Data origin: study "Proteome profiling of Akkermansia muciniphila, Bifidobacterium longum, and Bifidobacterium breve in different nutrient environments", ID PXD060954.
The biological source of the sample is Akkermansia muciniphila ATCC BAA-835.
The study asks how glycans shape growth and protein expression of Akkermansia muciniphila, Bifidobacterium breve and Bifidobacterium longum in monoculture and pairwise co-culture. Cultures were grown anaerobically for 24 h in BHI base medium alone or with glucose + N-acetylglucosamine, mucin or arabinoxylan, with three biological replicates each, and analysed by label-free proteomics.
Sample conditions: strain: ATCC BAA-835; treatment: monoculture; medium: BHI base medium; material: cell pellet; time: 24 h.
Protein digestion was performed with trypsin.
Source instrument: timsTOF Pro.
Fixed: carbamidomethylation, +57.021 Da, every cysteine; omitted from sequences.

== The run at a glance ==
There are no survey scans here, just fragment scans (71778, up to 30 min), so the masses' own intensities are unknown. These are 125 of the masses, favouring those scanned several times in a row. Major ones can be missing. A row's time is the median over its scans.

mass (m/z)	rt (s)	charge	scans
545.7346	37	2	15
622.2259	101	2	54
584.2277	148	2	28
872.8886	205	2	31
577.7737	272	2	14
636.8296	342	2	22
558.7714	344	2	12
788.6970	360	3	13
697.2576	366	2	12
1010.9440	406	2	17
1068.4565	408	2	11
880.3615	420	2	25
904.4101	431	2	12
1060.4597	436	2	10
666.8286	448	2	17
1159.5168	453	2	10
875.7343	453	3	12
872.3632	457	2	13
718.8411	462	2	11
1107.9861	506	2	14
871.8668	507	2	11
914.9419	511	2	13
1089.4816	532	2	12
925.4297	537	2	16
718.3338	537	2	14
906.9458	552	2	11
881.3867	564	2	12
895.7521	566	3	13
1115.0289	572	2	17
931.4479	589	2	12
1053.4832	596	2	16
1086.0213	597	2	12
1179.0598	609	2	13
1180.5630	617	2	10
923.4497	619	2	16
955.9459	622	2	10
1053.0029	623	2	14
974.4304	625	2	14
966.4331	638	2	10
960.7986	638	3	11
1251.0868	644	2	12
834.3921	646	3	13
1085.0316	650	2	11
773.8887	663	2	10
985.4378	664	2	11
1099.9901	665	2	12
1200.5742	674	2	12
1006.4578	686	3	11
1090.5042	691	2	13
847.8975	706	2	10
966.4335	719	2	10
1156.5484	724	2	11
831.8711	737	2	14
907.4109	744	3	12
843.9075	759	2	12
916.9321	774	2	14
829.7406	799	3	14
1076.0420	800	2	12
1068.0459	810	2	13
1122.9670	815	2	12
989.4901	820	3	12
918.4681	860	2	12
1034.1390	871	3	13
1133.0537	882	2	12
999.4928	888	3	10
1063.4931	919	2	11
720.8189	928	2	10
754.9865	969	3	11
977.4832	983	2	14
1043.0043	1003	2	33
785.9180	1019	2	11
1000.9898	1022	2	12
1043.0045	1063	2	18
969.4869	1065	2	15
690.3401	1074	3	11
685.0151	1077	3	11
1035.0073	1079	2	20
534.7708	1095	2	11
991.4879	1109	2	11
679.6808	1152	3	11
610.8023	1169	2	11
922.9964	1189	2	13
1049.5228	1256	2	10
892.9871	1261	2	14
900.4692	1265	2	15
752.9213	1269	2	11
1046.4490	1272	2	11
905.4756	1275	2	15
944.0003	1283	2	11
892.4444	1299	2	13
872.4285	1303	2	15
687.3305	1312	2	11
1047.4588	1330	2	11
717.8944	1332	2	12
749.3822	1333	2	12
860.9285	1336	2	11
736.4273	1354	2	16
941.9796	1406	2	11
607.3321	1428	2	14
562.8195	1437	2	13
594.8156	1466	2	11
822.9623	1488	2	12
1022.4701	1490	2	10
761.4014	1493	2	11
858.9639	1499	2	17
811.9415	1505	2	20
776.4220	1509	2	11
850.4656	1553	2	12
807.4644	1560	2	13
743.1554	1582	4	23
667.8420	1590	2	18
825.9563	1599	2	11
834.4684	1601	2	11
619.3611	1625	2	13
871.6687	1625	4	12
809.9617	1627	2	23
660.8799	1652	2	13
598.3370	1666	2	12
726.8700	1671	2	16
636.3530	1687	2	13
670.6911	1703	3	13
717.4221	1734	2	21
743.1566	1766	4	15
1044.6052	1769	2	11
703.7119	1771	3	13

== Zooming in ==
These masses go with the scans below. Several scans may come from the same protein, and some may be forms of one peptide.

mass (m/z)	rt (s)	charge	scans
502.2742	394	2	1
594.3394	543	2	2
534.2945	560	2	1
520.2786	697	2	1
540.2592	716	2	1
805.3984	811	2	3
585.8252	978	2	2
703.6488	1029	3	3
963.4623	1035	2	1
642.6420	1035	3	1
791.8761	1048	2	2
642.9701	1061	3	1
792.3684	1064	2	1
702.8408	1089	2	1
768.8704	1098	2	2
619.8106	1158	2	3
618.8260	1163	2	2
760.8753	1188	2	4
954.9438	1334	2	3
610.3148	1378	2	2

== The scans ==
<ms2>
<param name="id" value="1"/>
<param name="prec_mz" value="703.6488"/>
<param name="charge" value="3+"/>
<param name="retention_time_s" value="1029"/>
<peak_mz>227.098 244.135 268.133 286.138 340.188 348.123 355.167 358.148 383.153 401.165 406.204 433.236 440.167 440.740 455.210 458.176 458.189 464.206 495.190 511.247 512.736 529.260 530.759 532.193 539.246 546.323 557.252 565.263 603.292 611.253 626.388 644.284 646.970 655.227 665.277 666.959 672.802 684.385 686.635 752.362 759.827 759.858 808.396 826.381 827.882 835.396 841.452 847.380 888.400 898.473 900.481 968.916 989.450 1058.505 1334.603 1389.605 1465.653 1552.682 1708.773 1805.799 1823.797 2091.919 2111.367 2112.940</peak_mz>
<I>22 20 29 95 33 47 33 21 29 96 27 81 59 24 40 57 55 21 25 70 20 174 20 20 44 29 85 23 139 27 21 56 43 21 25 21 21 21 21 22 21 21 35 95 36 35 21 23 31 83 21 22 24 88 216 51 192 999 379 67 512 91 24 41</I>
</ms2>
Labelled peaks: b3-18 at 268.133; b3 at 286.138; internal SME at 348.123; b4-18 at 383.153; b4 at 401.165; y4 at 433.236; y9-18^2 at 440.740; b5 at 458.189; internal SMEF at 495.190; a6 at 529.260; b6-18 at 539.246; y5 at 546.323; b6 at 557.252; y11^2 at 603.292; b7 at 644.284; y15^2 at 826.381; y8 at 841.452; y9 at 898.473; y10 at 1058.505; y12 at 1334.603; y13 at 1465.653; y14 at 1552.682; y16 at 1708.773; y17-18 at 1805.799; y17 at 1823.797
Ranking:
1. DGLDGVSMEFCGGTHIANTK (near certain)
Protein: Alanine--tRNA ligase (alaS, B2UKT4)

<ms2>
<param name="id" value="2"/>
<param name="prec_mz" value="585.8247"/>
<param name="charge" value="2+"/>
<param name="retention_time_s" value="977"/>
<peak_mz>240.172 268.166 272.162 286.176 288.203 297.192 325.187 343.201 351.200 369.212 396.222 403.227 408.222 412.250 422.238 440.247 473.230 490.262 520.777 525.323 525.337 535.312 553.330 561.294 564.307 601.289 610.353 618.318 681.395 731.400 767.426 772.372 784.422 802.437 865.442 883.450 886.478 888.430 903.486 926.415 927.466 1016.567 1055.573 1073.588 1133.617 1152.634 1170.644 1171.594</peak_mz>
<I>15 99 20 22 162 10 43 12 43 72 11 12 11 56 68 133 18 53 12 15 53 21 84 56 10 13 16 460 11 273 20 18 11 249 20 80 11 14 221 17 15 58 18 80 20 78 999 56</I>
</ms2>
Labelled peaks: a3 at 240.172; b3 at 268.166; internal LTA at 286.176; y2 at 288.203; b4-18 at 351.200; b4 at 369.212; y3 at 403.227; b5-18 at 422.238; b5 at 440.247; y4-17 at 473.230; y4 at 490.262; a6 at 525.337; b6 at 553.330; y5 at 561.294; y6-17 at 601.289; b7 at 610.353; y6 at 618.318; b8 at 681.395; y7 at 731.400; y8-18 at 784.422; y8 at 802.437; b10-18 at 865.442; b10 at 883.450; y9 at 903.486; y10 at 1016.567; y11-18 at 1055.573; y11 at 1073.588; precursor at 1170.644
Ranking:
1. PGLTALGASDIR (near certain)
Protein: Alanine--tRNA ligase (alaS, B2UKT4)

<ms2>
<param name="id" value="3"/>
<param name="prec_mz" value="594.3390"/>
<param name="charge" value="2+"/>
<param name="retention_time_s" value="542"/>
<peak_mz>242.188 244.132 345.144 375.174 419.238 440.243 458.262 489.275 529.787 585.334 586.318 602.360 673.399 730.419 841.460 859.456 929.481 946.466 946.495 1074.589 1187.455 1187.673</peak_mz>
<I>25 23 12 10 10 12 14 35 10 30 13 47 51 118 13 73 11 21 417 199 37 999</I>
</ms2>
Labelled peaks: b2 at 242.188; b4 at 458.262; y5 at 489.275; precursor-18^2 at 585.334; b6 at 586.318; y6 at 602.360; y7 at 673.399; y8 at 730.419; y9 at 859.456; y10 at 946.495; y11 at 1074.589; precursor at 1187.673
Ranking:
1. IKSEGAIASGVR (near certain)
Protein: Alanine--tRNA ligase (alaS, B2UKT4)

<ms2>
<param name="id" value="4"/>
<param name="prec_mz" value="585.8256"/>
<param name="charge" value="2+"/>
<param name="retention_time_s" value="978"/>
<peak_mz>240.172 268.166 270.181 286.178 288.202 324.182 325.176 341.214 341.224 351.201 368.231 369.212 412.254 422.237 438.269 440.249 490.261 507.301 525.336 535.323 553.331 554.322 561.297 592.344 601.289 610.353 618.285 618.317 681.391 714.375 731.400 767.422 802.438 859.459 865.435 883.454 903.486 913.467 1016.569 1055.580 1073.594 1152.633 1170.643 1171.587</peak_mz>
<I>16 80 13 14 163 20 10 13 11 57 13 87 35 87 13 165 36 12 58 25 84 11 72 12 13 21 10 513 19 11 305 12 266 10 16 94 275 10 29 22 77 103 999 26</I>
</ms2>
Same precursor as scan 2 and at about the same time. The peaks in common include that scan's y4, y5, y6, y7, y8, y9, y10 and y11.
Labelled peaks: a3 at 240.172; b3 at 268.166; y2 at 288.202; a4 at 341.214; b4-18 at 351.201; b4 at 369.212; a5 at 412.254; b5-18 at 422.237; b5 at 440.249; y4 at 490.261; a6 at 525.336; b6-18 at 535.323; b6 at 553.331; y5 at 561.297; b7-18 at 592.344; y6-17 at 601.289; b7 at 610.353; y6 at 618.317; b8 at 681.391; y7-17 at 714.375; y7 at 731.400; y8 at 802.438; b10-18 at 865.435; b10 at 883.454; y9 at 903.486; y10 at 1016.569; y11-18 at 1055.580; y11 at 1073.594; precursor at 1170.643
Ranking:
1. PGLTALGASDIR (near certain)
Protein: Alanine--tRNA ligase (alaS, B2UKT4)

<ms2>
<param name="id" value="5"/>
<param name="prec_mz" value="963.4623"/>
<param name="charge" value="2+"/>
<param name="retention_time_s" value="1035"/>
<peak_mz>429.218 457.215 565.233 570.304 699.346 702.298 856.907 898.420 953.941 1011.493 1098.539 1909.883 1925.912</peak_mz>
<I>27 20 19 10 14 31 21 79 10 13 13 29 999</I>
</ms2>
Labelled peaks: b4 at 457.215; b5 at 570.304; b6 at 699.346; y5 at 702.298; y14^2 at 856.907; y7 at 898.420; y9 at 1098.539; precursor at 1925.912
Ranking:
1. VNGWIEESLPVHCTER (near certain)
Protein: Alanine--tRNA ligase (alaS, B2UKT4)

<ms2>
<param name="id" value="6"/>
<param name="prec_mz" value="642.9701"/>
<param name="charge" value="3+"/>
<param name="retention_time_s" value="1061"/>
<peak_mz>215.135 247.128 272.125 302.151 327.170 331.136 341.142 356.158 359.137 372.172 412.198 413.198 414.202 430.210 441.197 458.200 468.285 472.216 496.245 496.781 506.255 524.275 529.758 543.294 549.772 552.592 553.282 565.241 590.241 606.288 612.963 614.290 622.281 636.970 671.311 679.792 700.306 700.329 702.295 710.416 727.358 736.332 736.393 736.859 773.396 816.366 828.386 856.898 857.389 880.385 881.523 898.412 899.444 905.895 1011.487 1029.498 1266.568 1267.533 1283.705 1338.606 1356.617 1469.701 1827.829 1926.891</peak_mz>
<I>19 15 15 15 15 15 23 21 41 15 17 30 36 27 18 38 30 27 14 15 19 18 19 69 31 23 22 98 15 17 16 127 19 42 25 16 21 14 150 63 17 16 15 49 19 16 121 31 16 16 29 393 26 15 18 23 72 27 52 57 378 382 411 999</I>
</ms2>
Relative to scan 5, the neutral mass is about 0.98 Da heavier. Shared peaks include scan 5's y5, y7 and y14^2. Moved by the same mass: that scan's b4 to 458.200, b6 to 700.329.
Labelled peaks: b3 at 272.125; internal N[+0.9840]GW at 359.137; a4 at 430.210; y7-17^2 at 441.197; b4 at 458.200; internal N[+0.9840]GWI at 472.216; y8^2 at 506.255; y9^2 at 549.772; b5-18 at 553.282; y4 at 565.241; y10^2 at 614.290; precursor-18^3 at 636.970; b6 at 700.329; y5 at 702.295; y13^2 at 828.386; y14^2 at 856.898; y7 at 898.412; y15-17^2 at 905.895; y8 at 1011.487; b9 at 1029.498; y11-18 at 1338.606; y11 at 1356.617; y12 at 1469.701; y15 at 1827.829; precursor at 1926.891
Ranking:
1. VN[+0.9840]GWIEESLPVHCTER (very likely)
Protein: Alanine--tRNA ligase (alaS, B2UKT4)

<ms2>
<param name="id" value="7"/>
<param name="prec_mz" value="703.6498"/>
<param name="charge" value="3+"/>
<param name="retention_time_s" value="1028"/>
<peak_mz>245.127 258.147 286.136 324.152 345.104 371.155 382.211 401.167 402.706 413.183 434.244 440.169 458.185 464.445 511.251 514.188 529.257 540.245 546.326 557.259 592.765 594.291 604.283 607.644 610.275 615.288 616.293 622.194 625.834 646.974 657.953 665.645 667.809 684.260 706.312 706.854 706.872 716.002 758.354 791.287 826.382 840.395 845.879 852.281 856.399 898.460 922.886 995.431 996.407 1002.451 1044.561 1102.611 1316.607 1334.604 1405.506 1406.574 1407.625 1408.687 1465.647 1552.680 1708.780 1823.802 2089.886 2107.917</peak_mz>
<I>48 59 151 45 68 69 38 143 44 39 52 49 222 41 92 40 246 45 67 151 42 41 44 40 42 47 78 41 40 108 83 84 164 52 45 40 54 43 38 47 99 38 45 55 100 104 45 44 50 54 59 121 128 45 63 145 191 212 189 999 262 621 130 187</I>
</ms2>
The same precursor as scan 1 and at about the same time. The peaks in common include that scan's y5, y9, y12, y13, y14, y15^2, y16 and y17.
Labelled peaks: a3 at 258.147; b3 at 286.136; b4 at 401.167; b5 at 458.185; a6 at 529.257; y5 at 546.326; b6 at 557.259; y11-18^2 at 594.291; y12^2 at 667.809; y15^2 at 826.382; y16-18^2 at 845.879; y9 at 898.460; b18-17^2 at 922.886; y12-18 at 1316.607; y12 at 1334.604; y13 at 1465.647; y14 at 1552.680; y16 at 1708.780; y17 at 1823.802
Ranking:
1. DGLDGVSMEFCGGTHIANTK (very likely)
Protein: Alanine--tRNA ligase (alaS, B2UKT4)

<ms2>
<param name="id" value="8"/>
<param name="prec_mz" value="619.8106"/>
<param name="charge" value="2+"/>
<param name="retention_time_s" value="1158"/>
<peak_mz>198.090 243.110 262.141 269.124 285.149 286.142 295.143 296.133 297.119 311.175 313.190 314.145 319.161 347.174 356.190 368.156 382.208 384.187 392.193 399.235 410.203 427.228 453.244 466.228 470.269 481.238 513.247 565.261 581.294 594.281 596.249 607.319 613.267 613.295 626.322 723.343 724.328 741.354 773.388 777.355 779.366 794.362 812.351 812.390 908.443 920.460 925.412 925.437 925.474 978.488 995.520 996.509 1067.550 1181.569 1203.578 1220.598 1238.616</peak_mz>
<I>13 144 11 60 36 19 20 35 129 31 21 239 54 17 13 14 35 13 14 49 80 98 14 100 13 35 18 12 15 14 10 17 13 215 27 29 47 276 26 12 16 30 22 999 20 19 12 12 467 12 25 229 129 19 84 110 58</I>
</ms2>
Labelled peaks: b3 at 243.110; y2 at 262.141; internal FF at 295.143; b4-18 at 296.133; b4-17 at 297.119; b4 at 314.145; y3 at 319.161; a5 at 399.235; b5-17 at 410.203; b5 at 427.228; y4 at 466.228; b6-17 at 481.238; y5 at 613.295; b7 at 626.322; y6-18 at 723.343; y6-17 at 724.328; y6 at 741.354; b8 at 773.388; y7 at 812.390; y8-17 at 908.443; b9 at 920.460; y8 at 925.474; y9 at 996.509; y10 at 1067.550; precursor at 1238.616
Ranking:
1. GNAAIAQFFGDK (near certain)
Protein: Alanine--tRNA ligase (alaS, B2UKT4)

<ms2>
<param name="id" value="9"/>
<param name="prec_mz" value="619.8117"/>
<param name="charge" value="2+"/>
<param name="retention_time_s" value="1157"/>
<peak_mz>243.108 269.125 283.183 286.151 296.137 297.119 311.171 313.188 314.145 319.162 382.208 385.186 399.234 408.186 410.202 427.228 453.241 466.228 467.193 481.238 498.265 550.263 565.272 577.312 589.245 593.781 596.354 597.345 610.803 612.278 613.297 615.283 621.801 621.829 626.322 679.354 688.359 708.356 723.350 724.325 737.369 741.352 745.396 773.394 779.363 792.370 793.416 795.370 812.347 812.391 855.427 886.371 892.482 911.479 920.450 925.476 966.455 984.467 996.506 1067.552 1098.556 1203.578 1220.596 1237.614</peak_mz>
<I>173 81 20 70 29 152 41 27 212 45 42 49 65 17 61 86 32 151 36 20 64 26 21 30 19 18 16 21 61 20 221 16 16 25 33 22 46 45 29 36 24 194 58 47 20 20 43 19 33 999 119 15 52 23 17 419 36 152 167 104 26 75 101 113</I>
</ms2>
The same precursor as scan 8 and at about the same time. The peaks in common include scan 8's y3, y4, y5, y6, y7, y8, y9 and y10.
Labelled peaks: b3 at 243.108; a4 at 286.151; b4-18 at 296.137; b4-17 at 297.119; internal IAQ at 313.188; b4 at 314.145; y3 at 319.162; a5 at 399.234; b5-17 at 410.202; b5 at 427.228; y4 at 466.228; internal FFGD at 467.193; b6-17 at 481.238; b6 at 498.265; precursor-18^2 at 610.803; y5 at 613.297; b7 at 626.322; y6-18 at 723.350; y6-17 at 724.325; y6 at 741.352; a8 at 745.396; b8 at 773.394; y7-17 at 795.370; y7 at 812.391; b9 at 920.450; y8 at 925.476; y9 at 996.506; y10 at 1067.552
Ranking:
1. GNAAIAQFFGDK (near certain)
Protein: Alanine--tRNA ligase (alaS, B2UKT4)

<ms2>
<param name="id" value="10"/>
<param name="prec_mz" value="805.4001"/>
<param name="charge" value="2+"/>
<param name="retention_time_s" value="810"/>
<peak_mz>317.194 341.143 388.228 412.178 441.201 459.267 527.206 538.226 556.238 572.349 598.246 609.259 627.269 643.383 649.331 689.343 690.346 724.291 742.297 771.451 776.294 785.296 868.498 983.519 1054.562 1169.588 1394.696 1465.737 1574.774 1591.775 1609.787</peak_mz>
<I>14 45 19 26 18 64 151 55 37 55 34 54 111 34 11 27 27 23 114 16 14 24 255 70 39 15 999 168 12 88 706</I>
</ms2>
Labelled peaks: y3 at 317.194; internal PQD at 341.143; y4 at 388.228; b5 at 441.201; y5 at 459.267; internal PQDAD at 527.206; b6-18 at 538.226; b6 at 556.238; y6 at 572.349; b7-18 at 609.259; b7 at 627.269; y7 at 643.383; y13^2 at 649.331; y14-17^2 at 689.343; b8-18 at 724.291; b8 at 742.297; y8 at 771.451; y9 at 868.498; y10 at 983.519; y11 at 1054.562; y12 at 1169.588; y14 at 1394.696; y15 at 1465.737; precursor at 1609.787
Ranking:
1. GSAPQDADPQALAAAAR (near certain)
Protein: Alanine--tRNA ligase (alaS, B2UKT4)

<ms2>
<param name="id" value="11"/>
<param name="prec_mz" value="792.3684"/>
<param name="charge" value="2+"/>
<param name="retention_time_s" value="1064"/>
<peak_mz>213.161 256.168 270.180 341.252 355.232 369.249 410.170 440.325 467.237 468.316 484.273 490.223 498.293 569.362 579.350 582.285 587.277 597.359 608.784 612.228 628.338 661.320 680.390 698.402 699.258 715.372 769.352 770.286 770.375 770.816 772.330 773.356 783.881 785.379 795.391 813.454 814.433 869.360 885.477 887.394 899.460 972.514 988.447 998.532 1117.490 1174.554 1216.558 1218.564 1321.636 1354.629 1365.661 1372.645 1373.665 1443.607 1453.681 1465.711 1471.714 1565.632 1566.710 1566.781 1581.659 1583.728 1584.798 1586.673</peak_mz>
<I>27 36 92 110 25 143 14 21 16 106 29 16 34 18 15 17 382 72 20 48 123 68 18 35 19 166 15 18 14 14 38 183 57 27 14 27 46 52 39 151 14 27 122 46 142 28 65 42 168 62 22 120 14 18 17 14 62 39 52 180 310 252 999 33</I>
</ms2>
Labelled peaks: b3 at 410.170; b5 at 612.228; y5 at 628.338; y12^2 at 661.320; b6 at 699.258; y6 at 715.372; b7 at 770.286; y7 at 814.433; b8 at 869.360; y8 at 885.477; y9 at 972.514; y11 at 1174.554; y12 at 1321.636; precursor at 1583.728
Ranking:
1. FDFN[+0.9840]SSAVSPDQLR (near certain)
Protein: Alanine--tRNA ligase (alaS, B2UKT4)

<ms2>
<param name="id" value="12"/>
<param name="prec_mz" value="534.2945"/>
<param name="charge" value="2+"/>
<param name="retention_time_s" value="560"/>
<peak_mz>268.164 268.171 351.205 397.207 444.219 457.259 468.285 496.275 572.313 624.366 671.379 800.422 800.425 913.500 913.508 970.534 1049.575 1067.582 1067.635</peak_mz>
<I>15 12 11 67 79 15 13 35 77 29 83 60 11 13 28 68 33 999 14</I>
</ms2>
Labelled peaks: b3 at 268.164; b4 at 397.207; y4 at 444.219; y8^2 at 457.259; b5 at 496.275; y5 at 572.313; b6 at 624.366; y6 at 671.379; y7 at 800.425; y8 at 913.508; y9 at 970.534; precursor at 1067.582
Ranking:
1. PGLEVKPGDR (near certain)
Protein: Alanine--tRNA ligase (alaS, B2UKT4)

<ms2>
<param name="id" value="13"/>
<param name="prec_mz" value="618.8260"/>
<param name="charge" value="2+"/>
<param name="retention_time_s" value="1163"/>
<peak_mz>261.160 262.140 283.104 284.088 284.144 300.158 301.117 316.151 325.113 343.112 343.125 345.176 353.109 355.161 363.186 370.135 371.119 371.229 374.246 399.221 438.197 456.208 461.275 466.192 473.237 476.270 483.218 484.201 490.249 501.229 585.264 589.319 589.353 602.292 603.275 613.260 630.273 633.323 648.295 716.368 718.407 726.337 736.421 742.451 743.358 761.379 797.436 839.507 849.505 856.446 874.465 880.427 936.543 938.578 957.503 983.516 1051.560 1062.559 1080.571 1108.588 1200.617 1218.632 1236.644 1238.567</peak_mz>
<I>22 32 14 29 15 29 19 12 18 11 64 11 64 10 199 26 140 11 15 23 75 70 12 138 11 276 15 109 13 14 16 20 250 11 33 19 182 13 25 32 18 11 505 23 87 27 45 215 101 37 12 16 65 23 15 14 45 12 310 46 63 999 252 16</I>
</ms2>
Labelled peaks: internal LF at 261.160; y2 at 262.140; b3-18 at 283.104; b3-17 at 284.088; internal DSL at 316.151; y3-18 at 345.176; y3 at 363.186; b4-18 at 370.135; b4-17 at 371.119; internal SLFI at 461.275; a5 at 473.237; y4 at 476.270; b5-18 at 483.218; b5-17 at 484.201; b5 at 501.229; y5 at 589.353; b6 at 648.295; y6-18 at 718.407; y6 at 736.421; b7 at 761.379; y7 at 849.505; b8-18 at 856.446; b8 at 874.465; y8 at 936.543; b9-18 at 957.503; y9 at 1051.560; y10 at 1108.588; precursor at 1236.644
Ranking:
1. QGDSLFIITDK (near certain)
Protein: Alanine--tRNA ligase (alaS, B2UKT4)

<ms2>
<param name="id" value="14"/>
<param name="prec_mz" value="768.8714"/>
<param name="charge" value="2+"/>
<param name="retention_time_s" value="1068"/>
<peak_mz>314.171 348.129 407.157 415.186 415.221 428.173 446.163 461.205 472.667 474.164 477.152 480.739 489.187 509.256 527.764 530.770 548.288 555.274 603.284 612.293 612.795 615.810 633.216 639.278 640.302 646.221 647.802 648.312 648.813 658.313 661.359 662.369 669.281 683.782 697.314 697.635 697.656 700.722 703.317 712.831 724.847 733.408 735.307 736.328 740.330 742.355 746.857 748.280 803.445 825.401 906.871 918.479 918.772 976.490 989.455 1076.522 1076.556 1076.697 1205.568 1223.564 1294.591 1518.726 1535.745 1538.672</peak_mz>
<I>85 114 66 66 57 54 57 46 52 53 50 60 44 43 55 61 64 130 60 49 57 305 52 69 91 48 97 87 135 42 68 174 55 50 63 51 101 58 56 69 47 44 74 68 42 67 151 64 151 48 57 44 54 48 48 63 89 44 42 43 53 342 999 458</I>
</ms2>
Labelled peaks: b3 at 314.171; b4 at 461.205; y4 at 548.288; b6-64 at 555.274; y11-18^2 at 603.284; y11^2 at 612.293; y11^2 isotope at 612.795; y12-64^2 at 615.810; y12^2 at 647.802; y5 at 661.359; y13-18^2 at 703.317; y7 at 803.445; y8 at 918.479; b10 at 989.455; y10 at 1076.556; y11-18 at 1205.568; y11 at 1223.564; y12 at 1294.591
Ranking:
1. IEAM[+15.9949]TGDAALEMIR (near certain)
Protein: Alanine--tRNA ligase (alaS, B2UKT4)

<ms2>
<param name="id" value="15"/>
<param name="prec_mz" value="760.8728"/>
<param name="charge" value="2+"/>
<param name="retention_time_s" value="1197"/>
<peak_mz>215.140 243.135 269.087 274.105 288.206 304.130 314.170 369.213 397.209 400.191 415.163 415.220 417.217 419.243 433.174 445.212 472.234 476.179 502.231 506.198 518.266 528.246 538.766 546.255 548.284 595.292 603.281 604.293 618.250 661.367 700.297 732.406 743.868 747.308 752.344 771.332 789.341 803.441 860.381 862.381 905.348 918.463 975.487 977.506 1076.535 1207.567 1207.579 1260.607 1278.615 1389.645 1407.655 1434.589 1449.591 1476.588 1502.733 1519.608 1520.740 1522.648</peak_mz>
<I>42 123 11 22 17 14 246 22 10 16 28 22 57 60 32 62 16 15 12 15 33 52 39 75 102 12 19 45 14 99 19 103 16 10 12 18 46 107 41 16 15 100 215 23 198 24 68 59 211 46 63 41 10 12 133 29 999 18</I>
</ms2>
Against scan 14, the neutral mass is about 16.00 Da lighter. The peaks in common include scan 14's b3, y4, y5, y7, y8 and y10. Shifted by that mass, divided by the ion's charge: scan 14's b4 to 445.212, y11 to 1207.579, y11^2 to 604.293, y12 to 1278.615.
Labelled peaks: a2 at 215.140; b2 at 243.135; internal TGD at 274.105; y2 at 288.206; internal AMT at 304.130; b3 at 314.170; a4 at 417.217; y3 at 419.243; internal EAMT at 433.174; b4 at 445.212; a5 at 518.266; b5-18 at 528.246; y10^2 at 538.766; b5 at 546.255; y4 at 548.284; y11-18^2 at 595.292; b6 at 603.281; y11^2 at 604.293; y5 at 661.367; b7-18 at 700.297; y6 at 732.406; b8-18 at 771.332; b8 at 789.341; y7 at 803.441; b9 at 860.381; y8 at 918.463; y9 at 975.487; y10 at 1076.535; y11 at 1207.579; y12-18 at 1260.607; y12 at 1278.615; y13-18 at 1389.645; y13 at 1407.655; precursor at 1520.740
Ranking:
1. IEAMTGDAALEMIR (near certain)
Protein: Alanine--tRNA ligase (alaS, B2UKT4)

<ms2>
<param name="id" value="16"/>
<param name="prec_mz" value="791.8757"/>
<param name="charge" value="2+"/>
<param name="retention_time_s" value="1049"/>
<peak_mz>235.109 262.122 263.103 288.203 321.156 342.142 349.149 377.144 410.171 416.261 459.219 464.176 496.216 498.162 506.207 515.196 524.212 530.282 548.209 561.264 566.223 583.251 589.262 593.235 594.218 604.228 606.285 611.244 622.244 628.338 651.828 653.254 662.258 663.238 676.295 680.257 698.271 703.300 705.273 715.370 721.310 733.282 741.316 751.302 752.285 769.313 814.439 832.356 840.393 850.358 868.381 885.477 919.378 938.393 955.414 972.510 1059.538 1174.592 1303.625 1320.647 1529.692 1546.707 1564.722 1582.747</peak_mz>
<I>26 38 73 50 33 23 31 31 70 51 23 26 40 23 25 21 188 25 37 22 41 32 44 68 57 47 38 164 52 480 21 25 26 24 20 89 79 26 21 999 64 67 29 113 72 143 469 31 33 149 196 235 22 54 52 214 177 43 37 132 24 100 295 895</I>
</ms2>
Relative to scan 11, this peptide measures about 0.99 Da lighter. Recurring here: that scan's b3, y5, y6, y7, y8 and y9. Moved by the same mass: scan 11's b5 to 611.244, b6 to 698.271, b7 to 769.313, b8 to 868.381, y12 to 1320.647.
Labelled peaks: a2 at 235.109; b2 at 263.103; y2 at 288.203; internal FNS at 349.149; internal DFN at 377.144; b3 at 410.171; y3 at 416.261; internal DFNS at 464.176; a4 at 496.216; b4-18 at 506.207; b4 at 524.212; a5 at 583.251; b5-18 at 593.235; b5-17 at 594.218; b5 at 611.244; y5 at 628.338; y12-18^2 at 651.828; b6-18 at 680.257; b6 at 698.271; y6 at 715.370; a7 at 741.316; b7-18 at 751.302; b7-17 at 752.285; b7 at 769.313; y7 at 814.439; b8 at 868.381; y8 at 885.477; b9-17 at 938.393; b9 at 955.414; y9 at 972.510; y10 at 1059.538; y12-17 at 1303.625; y12 at 1320.647; precursor at 1582.747
Ranking:
1. FDFNSSAVSPDQLR (near certain)
Protein: Alanine--tRNA ligase (alaS, B2UKT4)

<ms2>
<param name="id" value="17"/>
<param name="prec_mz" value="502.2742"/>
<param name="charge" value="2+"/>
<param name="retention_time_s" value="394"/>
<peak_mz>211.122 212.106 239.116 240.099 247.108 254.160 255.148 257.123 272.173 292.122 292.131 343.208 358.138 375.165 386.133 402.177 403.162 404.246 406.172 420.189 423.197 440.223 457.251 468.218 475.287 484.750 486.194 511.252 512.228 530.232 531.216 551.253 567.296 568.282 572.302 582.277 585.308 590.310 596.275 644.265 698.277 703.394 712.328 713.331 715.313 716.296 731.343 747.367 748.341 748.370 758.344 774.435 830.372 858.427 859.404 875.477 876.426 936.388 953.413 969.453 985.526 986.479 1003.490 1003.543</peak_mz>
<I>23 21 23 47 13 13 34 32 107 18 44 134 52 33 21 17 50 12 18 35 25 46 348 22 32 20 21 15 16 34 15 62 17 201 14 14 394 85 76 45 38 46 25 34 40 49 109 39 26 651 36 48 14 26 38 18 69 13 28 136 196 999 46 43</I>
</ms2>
Labelled peaks: b2-18 at 212.106; y3 at 404.246; y4 at 475.287; b5-18 at 511.252; b5-17 at 512.228; y5-18 at 572.302; b6-18 at 582.277; y5 at 590.310; y6 at 703.394; y7 at 774.435; y8 at 875.477
Ranking:
1. QTALDAEKK (very likely)
Protein: Alanine--tRNA ligase (alaS, B2UKT4)
Probable second peptide in the scan: QQYQNAPR, 2+, precursor 502.75. Ions: b2 at 257.123; y3 at 343.208; y4 at 457.251; y5 at 585.308; y6 at 748.370; b7 at 830.372; y7 at 876.426

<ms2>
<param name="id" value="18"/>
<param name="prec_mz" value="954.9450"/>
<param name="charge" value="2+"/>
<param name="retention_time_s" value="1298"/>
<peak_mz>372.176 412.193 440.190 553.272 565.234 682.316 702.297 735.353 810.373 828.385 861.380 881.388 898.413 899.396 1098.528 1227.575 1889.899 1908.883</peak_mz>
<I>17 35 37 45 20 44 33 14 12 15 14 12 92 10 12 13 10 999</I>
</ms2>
Against scan 5, the neutral mass is about 17.03 Da lighter. Recurring here: scan 5's y5, y7 and y9. Moved by the same mass: that scan's b4 to 440.190, b5 to 553.272, b6 to 682.316.
Labelled peaks: internal IEE at 372.176; a4 at 412.193; b4 at 440.190; b5 at 553.272; y4 at 565.234; b6 at 682.316; y5 at 702.297; y12^2 at 735.353; y13^2 at 828.385; y7-17 at 881.388; y7 at 898.413; y9 at 1098.528; y10 at 1227.575; precursor at 1908.883
Ranking:
1. VN[-17.0265]GWIEESLPVHCTER (likely)
Protein: Alanine--tRNA ligase (alaS, B2UKT4), if the peptide is right

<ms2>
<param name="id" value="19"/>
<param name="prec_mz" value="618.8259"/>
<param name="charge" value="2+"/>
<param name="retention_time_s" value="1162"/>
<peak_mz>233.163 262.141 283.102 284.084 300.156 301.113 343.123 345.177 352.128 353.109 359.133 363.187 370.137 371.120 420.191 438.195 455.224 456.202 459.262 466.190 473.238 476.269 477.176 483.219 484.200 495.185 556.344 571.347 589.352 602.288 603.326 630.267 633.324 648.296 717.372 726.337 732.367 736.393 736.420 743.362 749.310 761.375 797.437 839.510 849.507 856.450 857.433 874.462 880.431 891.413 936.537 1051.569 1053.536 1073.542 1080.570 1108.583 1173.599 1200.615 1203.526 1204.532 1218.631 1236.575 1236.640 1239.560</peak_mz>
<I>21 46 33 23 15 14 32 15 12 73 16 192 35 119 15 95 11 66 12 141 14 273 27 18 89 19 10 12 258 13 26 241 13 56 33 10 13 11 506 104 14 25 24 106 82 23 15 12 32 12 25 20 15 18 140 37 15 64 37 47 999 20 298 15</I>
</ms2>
Same precursor as scan 13 and at about the same time. Recurring here: scan 13's y3, y4, y5, y6, y7, y8, y9 and y10.
Labelled peaks: y2 at 262.141; b3-18 at 283.102; b3-17 at 284.084; b3 at 301.113; y3-18 at 345.177; y3 at 363.187; b4-18 at 370.137; b4-17 at 371.120; y4 at 476.269; b5-18 at 483.219; b5-17 at 484.200; y5-18 at 571.347; y5 at 589.352; b6 at 648.296; y6 at 736.420; b7-18 at 743.362; b7 at 761.375; y7 at 849.507; b8-18 at 856.450; b8-17 at 857.433; b8 at 874.462; y8 at 936.537; y9 at 1051.569; y10 at 1108.583; precursor at 1236.640
Ranking:
1. QGDSLFIITDK (near certain)
Protein: Alanine--tRNA ligase (alaS, B2UKT4)

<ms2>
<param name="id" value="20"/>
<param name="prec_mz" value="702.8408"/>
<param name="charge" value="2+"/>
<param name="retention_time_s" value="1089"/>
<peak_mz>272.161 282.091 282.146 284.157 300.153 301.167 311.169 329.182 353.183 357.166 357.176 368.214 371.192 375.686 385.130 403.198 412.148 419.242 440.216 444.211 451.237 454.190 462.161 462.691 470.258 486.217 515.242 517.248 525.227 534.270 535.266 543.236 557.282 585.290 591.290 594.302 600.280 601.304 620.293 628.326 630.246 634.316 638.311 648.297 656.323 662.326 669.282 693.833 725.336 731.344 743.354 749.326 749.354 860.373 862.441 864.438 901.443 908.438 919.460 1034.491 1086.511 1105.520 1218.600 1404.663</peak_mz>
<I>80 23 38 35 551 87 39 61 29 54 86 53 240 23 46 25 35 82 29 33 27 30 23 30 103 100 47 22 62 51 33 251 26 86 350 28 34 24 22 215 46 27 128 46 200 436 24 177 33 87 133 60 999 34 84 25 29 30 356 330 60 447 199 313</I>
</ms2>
Labelled peaks: a3 at 272.161; b3-18 at 282.146; b3 at 300.153; internal GLSA at 329.182; b4-18 at 353.183; internal IADG at 357.176; b4 at 371.192; y3 at 419.242; y9-18^2 at 451.237; b5 at 486.217; a6 at 515.242; y4-17 at 517.248; b6-18 at 525.227; y4 at 534.270; b6 at 543.236; y5 at 591.290; y12-17^2 at 601.304; a7 at 628.326; b7-18 at 638.311; b7 at 656.323; y6 at 662.326; precursor-18^2 at 693.833; b8-18 at 725.336; y7-18 at 731.344; b8 at 743.354; y7 at 749.354; y8 at 862.441; y9-18 at 901.443; y9 at 919.460; y10 at 1034.491; y11 at 1105.520; y12 at 1218.600; precursor at 1404.663
Ranking:
1. DAIADGLSAGDMIR (near certain)
Protein: Alanine--tRNA ligase (alaS, B2UKT4)

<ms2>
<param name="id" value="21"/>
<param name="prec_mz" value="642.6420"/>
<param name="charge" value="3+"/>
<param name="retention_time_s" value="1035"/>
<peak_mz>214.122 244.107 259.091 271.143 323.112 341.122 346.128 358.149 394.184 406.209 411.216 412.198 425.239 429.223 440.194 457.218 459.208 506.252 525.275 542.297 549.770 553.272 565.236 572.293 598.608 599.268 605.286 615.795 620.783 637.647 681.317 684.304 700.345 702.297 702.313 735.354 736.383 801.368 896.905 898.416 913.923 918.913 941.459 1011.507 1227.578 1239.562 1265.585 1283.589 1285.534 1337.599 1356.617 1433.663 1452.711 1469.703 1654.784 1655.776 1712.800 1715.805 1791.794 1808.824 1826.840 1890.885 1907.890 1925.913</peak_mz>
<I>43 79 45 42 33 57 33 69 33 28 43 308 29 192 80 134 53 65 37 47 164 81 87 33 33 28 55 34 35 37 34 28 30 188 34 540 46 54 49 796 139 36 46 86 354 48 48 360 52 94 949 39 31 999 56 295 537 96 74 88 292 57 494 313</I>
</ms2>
The same neutral mass as scan 5, at another charge and at about the same time. Recurring here: that scan's b4, y5 and y7.
Labelled peaks: b2 at 214.122; internal GW at 244.107; internal EE at 259.091; b3 at 271.143; internal NGW at 358.149; a4 at 429.223; b4-17 at 440.194; b4 at 457.218; internal IEES at 459.208; y8^2 at 506.252; y9^2 at 549.770; b5-17 at 553.272; y4 at 565.236; y10-18^2 at 605.286; y5 at 702.297; y12^2 at 735.354; y6 at 801.368; y7 at 898.416; y15^2 at 913.923; y8 at 1011.507; y10 at 1227.578; y11 at 1356.617; y12 at 1469.703; y13 at 1655.776; y14 at 1712.800; y15-18 at 1808.824; y15 at 1826.840; precursor at 1925.913
Ranking:
1. VNGWIEESLPVHCTER (near certain)
Protein: Alanine--tRNA ligase (alaS, B2UKT4)

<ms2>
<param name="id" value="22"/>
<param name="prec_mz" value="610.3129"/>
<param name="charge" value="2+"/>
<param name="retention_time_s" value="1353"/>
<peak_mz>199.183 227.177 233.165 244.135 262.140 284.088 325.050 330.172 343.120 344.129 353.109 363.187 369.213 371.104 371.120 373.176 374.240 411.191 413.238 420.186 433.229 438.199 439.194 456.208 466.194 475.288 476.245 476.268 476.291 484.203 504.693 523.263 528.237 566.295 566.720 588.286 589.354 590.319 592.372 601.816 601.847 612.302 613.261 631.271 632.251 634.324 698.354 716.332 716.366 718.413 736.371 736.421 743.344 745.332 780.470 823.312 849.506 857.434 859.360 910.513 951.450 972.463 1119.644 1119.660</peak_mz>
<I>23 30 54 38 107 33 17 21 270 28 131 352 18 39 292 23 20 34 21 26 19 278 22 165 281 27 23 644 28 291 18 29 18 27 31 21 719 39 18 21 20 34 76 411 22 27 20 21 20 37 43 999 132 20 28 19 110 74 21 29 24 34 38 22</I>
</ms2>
Against scan 19, this peptide measures about 17.03 Da lighter. Recurring here: that scan's y2, y3, y4, y5, y6 and y7. Shifted by that mass: that scan's b3 to 284.088, b6 to 631.271, b8 to 857.434.
Labelled peaks: internal II at 227.177; y2 at 262.140; b3 at 284.088; b4-18 at 353.109; y3 at 363.187; b4 at 371.120; a5 at 456.208; b5-18 at 466.194; internal FIIT at 475.288; y4 at 476.268; b5 at 484.203; y5 at 589.354; b6-18 at 613.261; b6 at 631.271; y6-18 at 718.413; y6 at 736.421; y7 at 849.506; b8 at 857.434
Ranking:
1. [-17.0265]-QGDSLFIITDK (near certain)
Protein: Alanine--tRNA ligase (alaS, B2UKT4)

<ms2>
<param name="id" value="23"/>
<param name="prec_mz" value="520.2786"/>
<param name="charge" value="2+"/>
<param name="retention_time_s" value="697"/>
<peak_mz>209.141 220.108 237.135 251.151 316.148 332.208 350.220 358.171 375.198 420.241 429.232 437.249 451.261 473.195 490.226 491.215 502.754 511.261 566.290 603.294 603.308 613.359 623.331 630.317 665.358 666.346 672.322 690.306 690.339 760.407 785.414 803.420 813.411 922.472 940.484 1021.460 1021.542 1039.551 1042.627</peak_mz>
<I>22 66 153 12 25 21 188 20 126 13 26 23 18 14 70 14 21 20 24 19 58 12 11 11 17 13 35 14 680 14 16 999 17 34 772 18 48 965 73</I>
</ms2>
Labelled peaks: a2 at 209.141; b2 at 237.135; internal HL at 251.151; internal SID at 316.148; b3-18 at 332.208; b3 at 350.220; y3-17 at 358.171; y3 at 375.198; internal LSID at 429.232; b4 at 437.249; y4-17 at 473.195; y4 at 490.226; y5 at 603.308; b6 at 665.358; y6-18 at 672.322; y6 at 690.339; y7-18 at 785.414; y7 at 803.420; y8-18 at 922.472; y8 at 940.484; precursor at 1039.551
Ranking:
1. VHLSIDAER (near certain)
Protein: Alanine--tRNA ligase (alaS, B2UKT4)

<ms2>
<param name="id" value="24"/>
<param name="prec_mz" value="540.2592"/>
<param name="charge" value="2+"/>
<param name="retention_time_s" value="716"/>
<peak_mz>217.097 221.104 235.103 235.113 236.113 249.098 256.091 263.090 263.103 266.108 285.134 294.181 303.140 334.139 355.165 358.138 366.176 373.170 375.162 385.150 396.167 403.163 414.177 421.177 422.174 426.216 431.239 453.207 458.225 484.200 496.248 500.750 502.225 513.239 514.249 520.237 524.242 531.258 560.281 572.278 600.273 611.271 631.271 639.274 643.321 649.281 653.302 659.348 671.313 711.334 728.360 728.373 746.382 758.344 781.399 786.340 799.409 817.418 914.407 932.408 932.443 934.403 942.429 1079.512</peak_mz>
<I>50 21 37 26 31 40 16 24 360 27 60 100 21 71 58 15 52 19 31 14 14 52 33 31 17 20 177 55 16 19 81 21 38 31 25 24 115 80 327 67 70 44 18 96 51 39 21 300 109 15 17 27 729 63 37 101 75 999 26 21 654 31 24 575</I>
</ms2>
Labelled peaks: b2 at 263.103; internal HF at 285.134; y2 at 294.181; b3 at 334.139; internal VEH at 366.176; internal DASV at 373.170; internal EHF-18 at 396.167; b4-18 at 403.163; internal EHF at 414.177; y3 at 431.239; internal SVEH at 453.207; b5-18 at 502.225; b5 at 520.237; precursor-18^2 at 531.258; y4 at 560.281; b6-18 at 631.271; b6 at 649.281; y5 at 659.348; y6-18 at 728.373; y6 at 746.382; a7 at 758.344; b7 at 786.340; y7-18 at 799.409; y7 at 817.418; y8 at 932.443; precursor at 1079.512
Ranking:
1. FDASVEHFK (near certain)
Protein: Alanine--tRNA ligase (alaS, B2UKT4)

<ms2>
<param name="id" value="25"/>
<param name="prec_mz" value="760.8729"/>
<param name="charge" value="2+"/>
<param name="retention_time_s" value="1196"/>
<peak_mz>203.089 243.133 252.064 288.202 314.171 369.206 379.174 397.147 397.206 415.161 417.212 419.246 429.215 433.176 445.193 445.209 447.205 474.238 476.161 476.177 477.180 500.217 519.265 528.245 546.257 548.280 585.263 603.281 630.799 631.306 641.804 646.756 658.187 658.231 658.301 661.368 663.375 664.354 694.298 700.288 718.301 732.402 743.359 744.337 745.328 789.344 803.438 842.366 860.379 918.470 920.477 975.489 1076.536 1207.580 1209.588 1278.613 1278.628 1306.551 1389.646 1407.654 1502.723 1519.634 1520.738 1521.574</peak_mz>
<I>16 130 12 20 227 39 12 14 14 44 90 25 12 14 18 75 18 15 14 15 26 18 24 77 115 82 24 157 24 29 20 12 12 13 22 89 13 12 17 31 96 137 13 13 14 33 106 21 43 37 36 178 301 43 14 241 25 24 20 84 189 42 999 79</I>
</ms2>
The same precursor as scan 15 and at about the same time. Recurring here: that scan's y6, y7, y8, y9, y10, y11, y12 and y13.
Labelled peaks: b2 at 243.133; y2 at 288.202; b3 at 314.171; a4 at 417.212; y3 at 419.246; internal EAMT at 433.176; b4 at 445.209; b5-18 at 528.245; b5 at 546.257; y4 at 548.280; b6-18 at 585.263; b6 at 603.281; y12-18^2 at 630.799; y12-17^2 at 631.306; y5 at 661.368; b7-18 at 700.288; b7 at 718.301; y6 at 732.402; b8 at 789.344; y7 at 803.438; b9-18 at 842.366; b9 at 860.379; y8 at 918.470; y9 at 975.489; y10 at 1076.536; y11 at 1207.580; y12 at 1278.613; y13-18 at 1389.646; y13 at 1407.654; precursor at 1520.738
Ranking:
1. IEAMTGDAALEMIR (near certain)
Protein: Alanine--tRNA ligase (alaS, B2UKT4)

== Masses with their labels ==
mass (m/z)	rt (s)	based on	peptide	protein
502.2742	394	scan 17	QTALDAEKK	alaS
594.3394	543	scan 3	IKSEGAIASGVR	alaS
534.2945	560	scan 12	PGLEVKPGDR	alaS
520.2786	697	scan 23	VHLSIDAER	alaS
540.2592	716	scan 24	FDASVEHFK	alaS
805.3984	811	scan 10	GSAPQDADPQALAAAAR	alaS
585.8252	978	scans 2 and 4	PGLTALGASDIR	alaS
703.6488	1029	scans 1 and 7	DGLDGVSMEFCGGTHIANTK	alaS
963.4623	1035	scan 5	VNGWIEESLPVHCTER	alaS
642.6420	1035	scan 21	VNGWIEESLPVHCTER	alaS
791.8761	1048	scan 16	FDFNSSAVSPDQLR	alaS
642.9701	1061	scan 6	VN[+0.9840]GWIEESLPVHCTER	alaS
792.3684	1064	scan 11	FDFN[+0.9840]SSAVSPDQLR	alaS
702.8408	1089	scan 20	DAIADGLSAGDMIR	alaS
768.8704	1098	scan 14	IEAM[+15.9949]TGDAALEMIR	alaS
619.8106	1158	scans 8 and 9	GNAAIAQFFGDK	alaS
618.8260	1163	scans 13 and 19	QGDSLFIITDK	alaS
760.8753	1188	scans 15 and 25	IEAMTGDAALEMIR	alaS
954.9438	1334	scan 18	VN[-17.0265]GWIEESLPVHCTER (uncertain)	alaS, if the peptide is right
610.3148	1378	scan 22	[-17.0265]-QGDSLFIITDK	alaS

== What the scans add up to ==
- Scans 1, 2, 3, 4, 5, 6, 7, 8, 9, 10, 11, 12, 13, 14, 15, 16, 17, 19, 20, 21, 22, 23, 24 and 25: 14 peptides of Alanine--tRNA ligase (alaS, B2UKT4). These scans cover residues 506-516, 560-578, 618-631, 637-652, 659-670, 685-704, 711-722, 724-737, 778-789, 798-815, 889-902 and 921-937 of its 942 residues. Scan 18 may belong here too.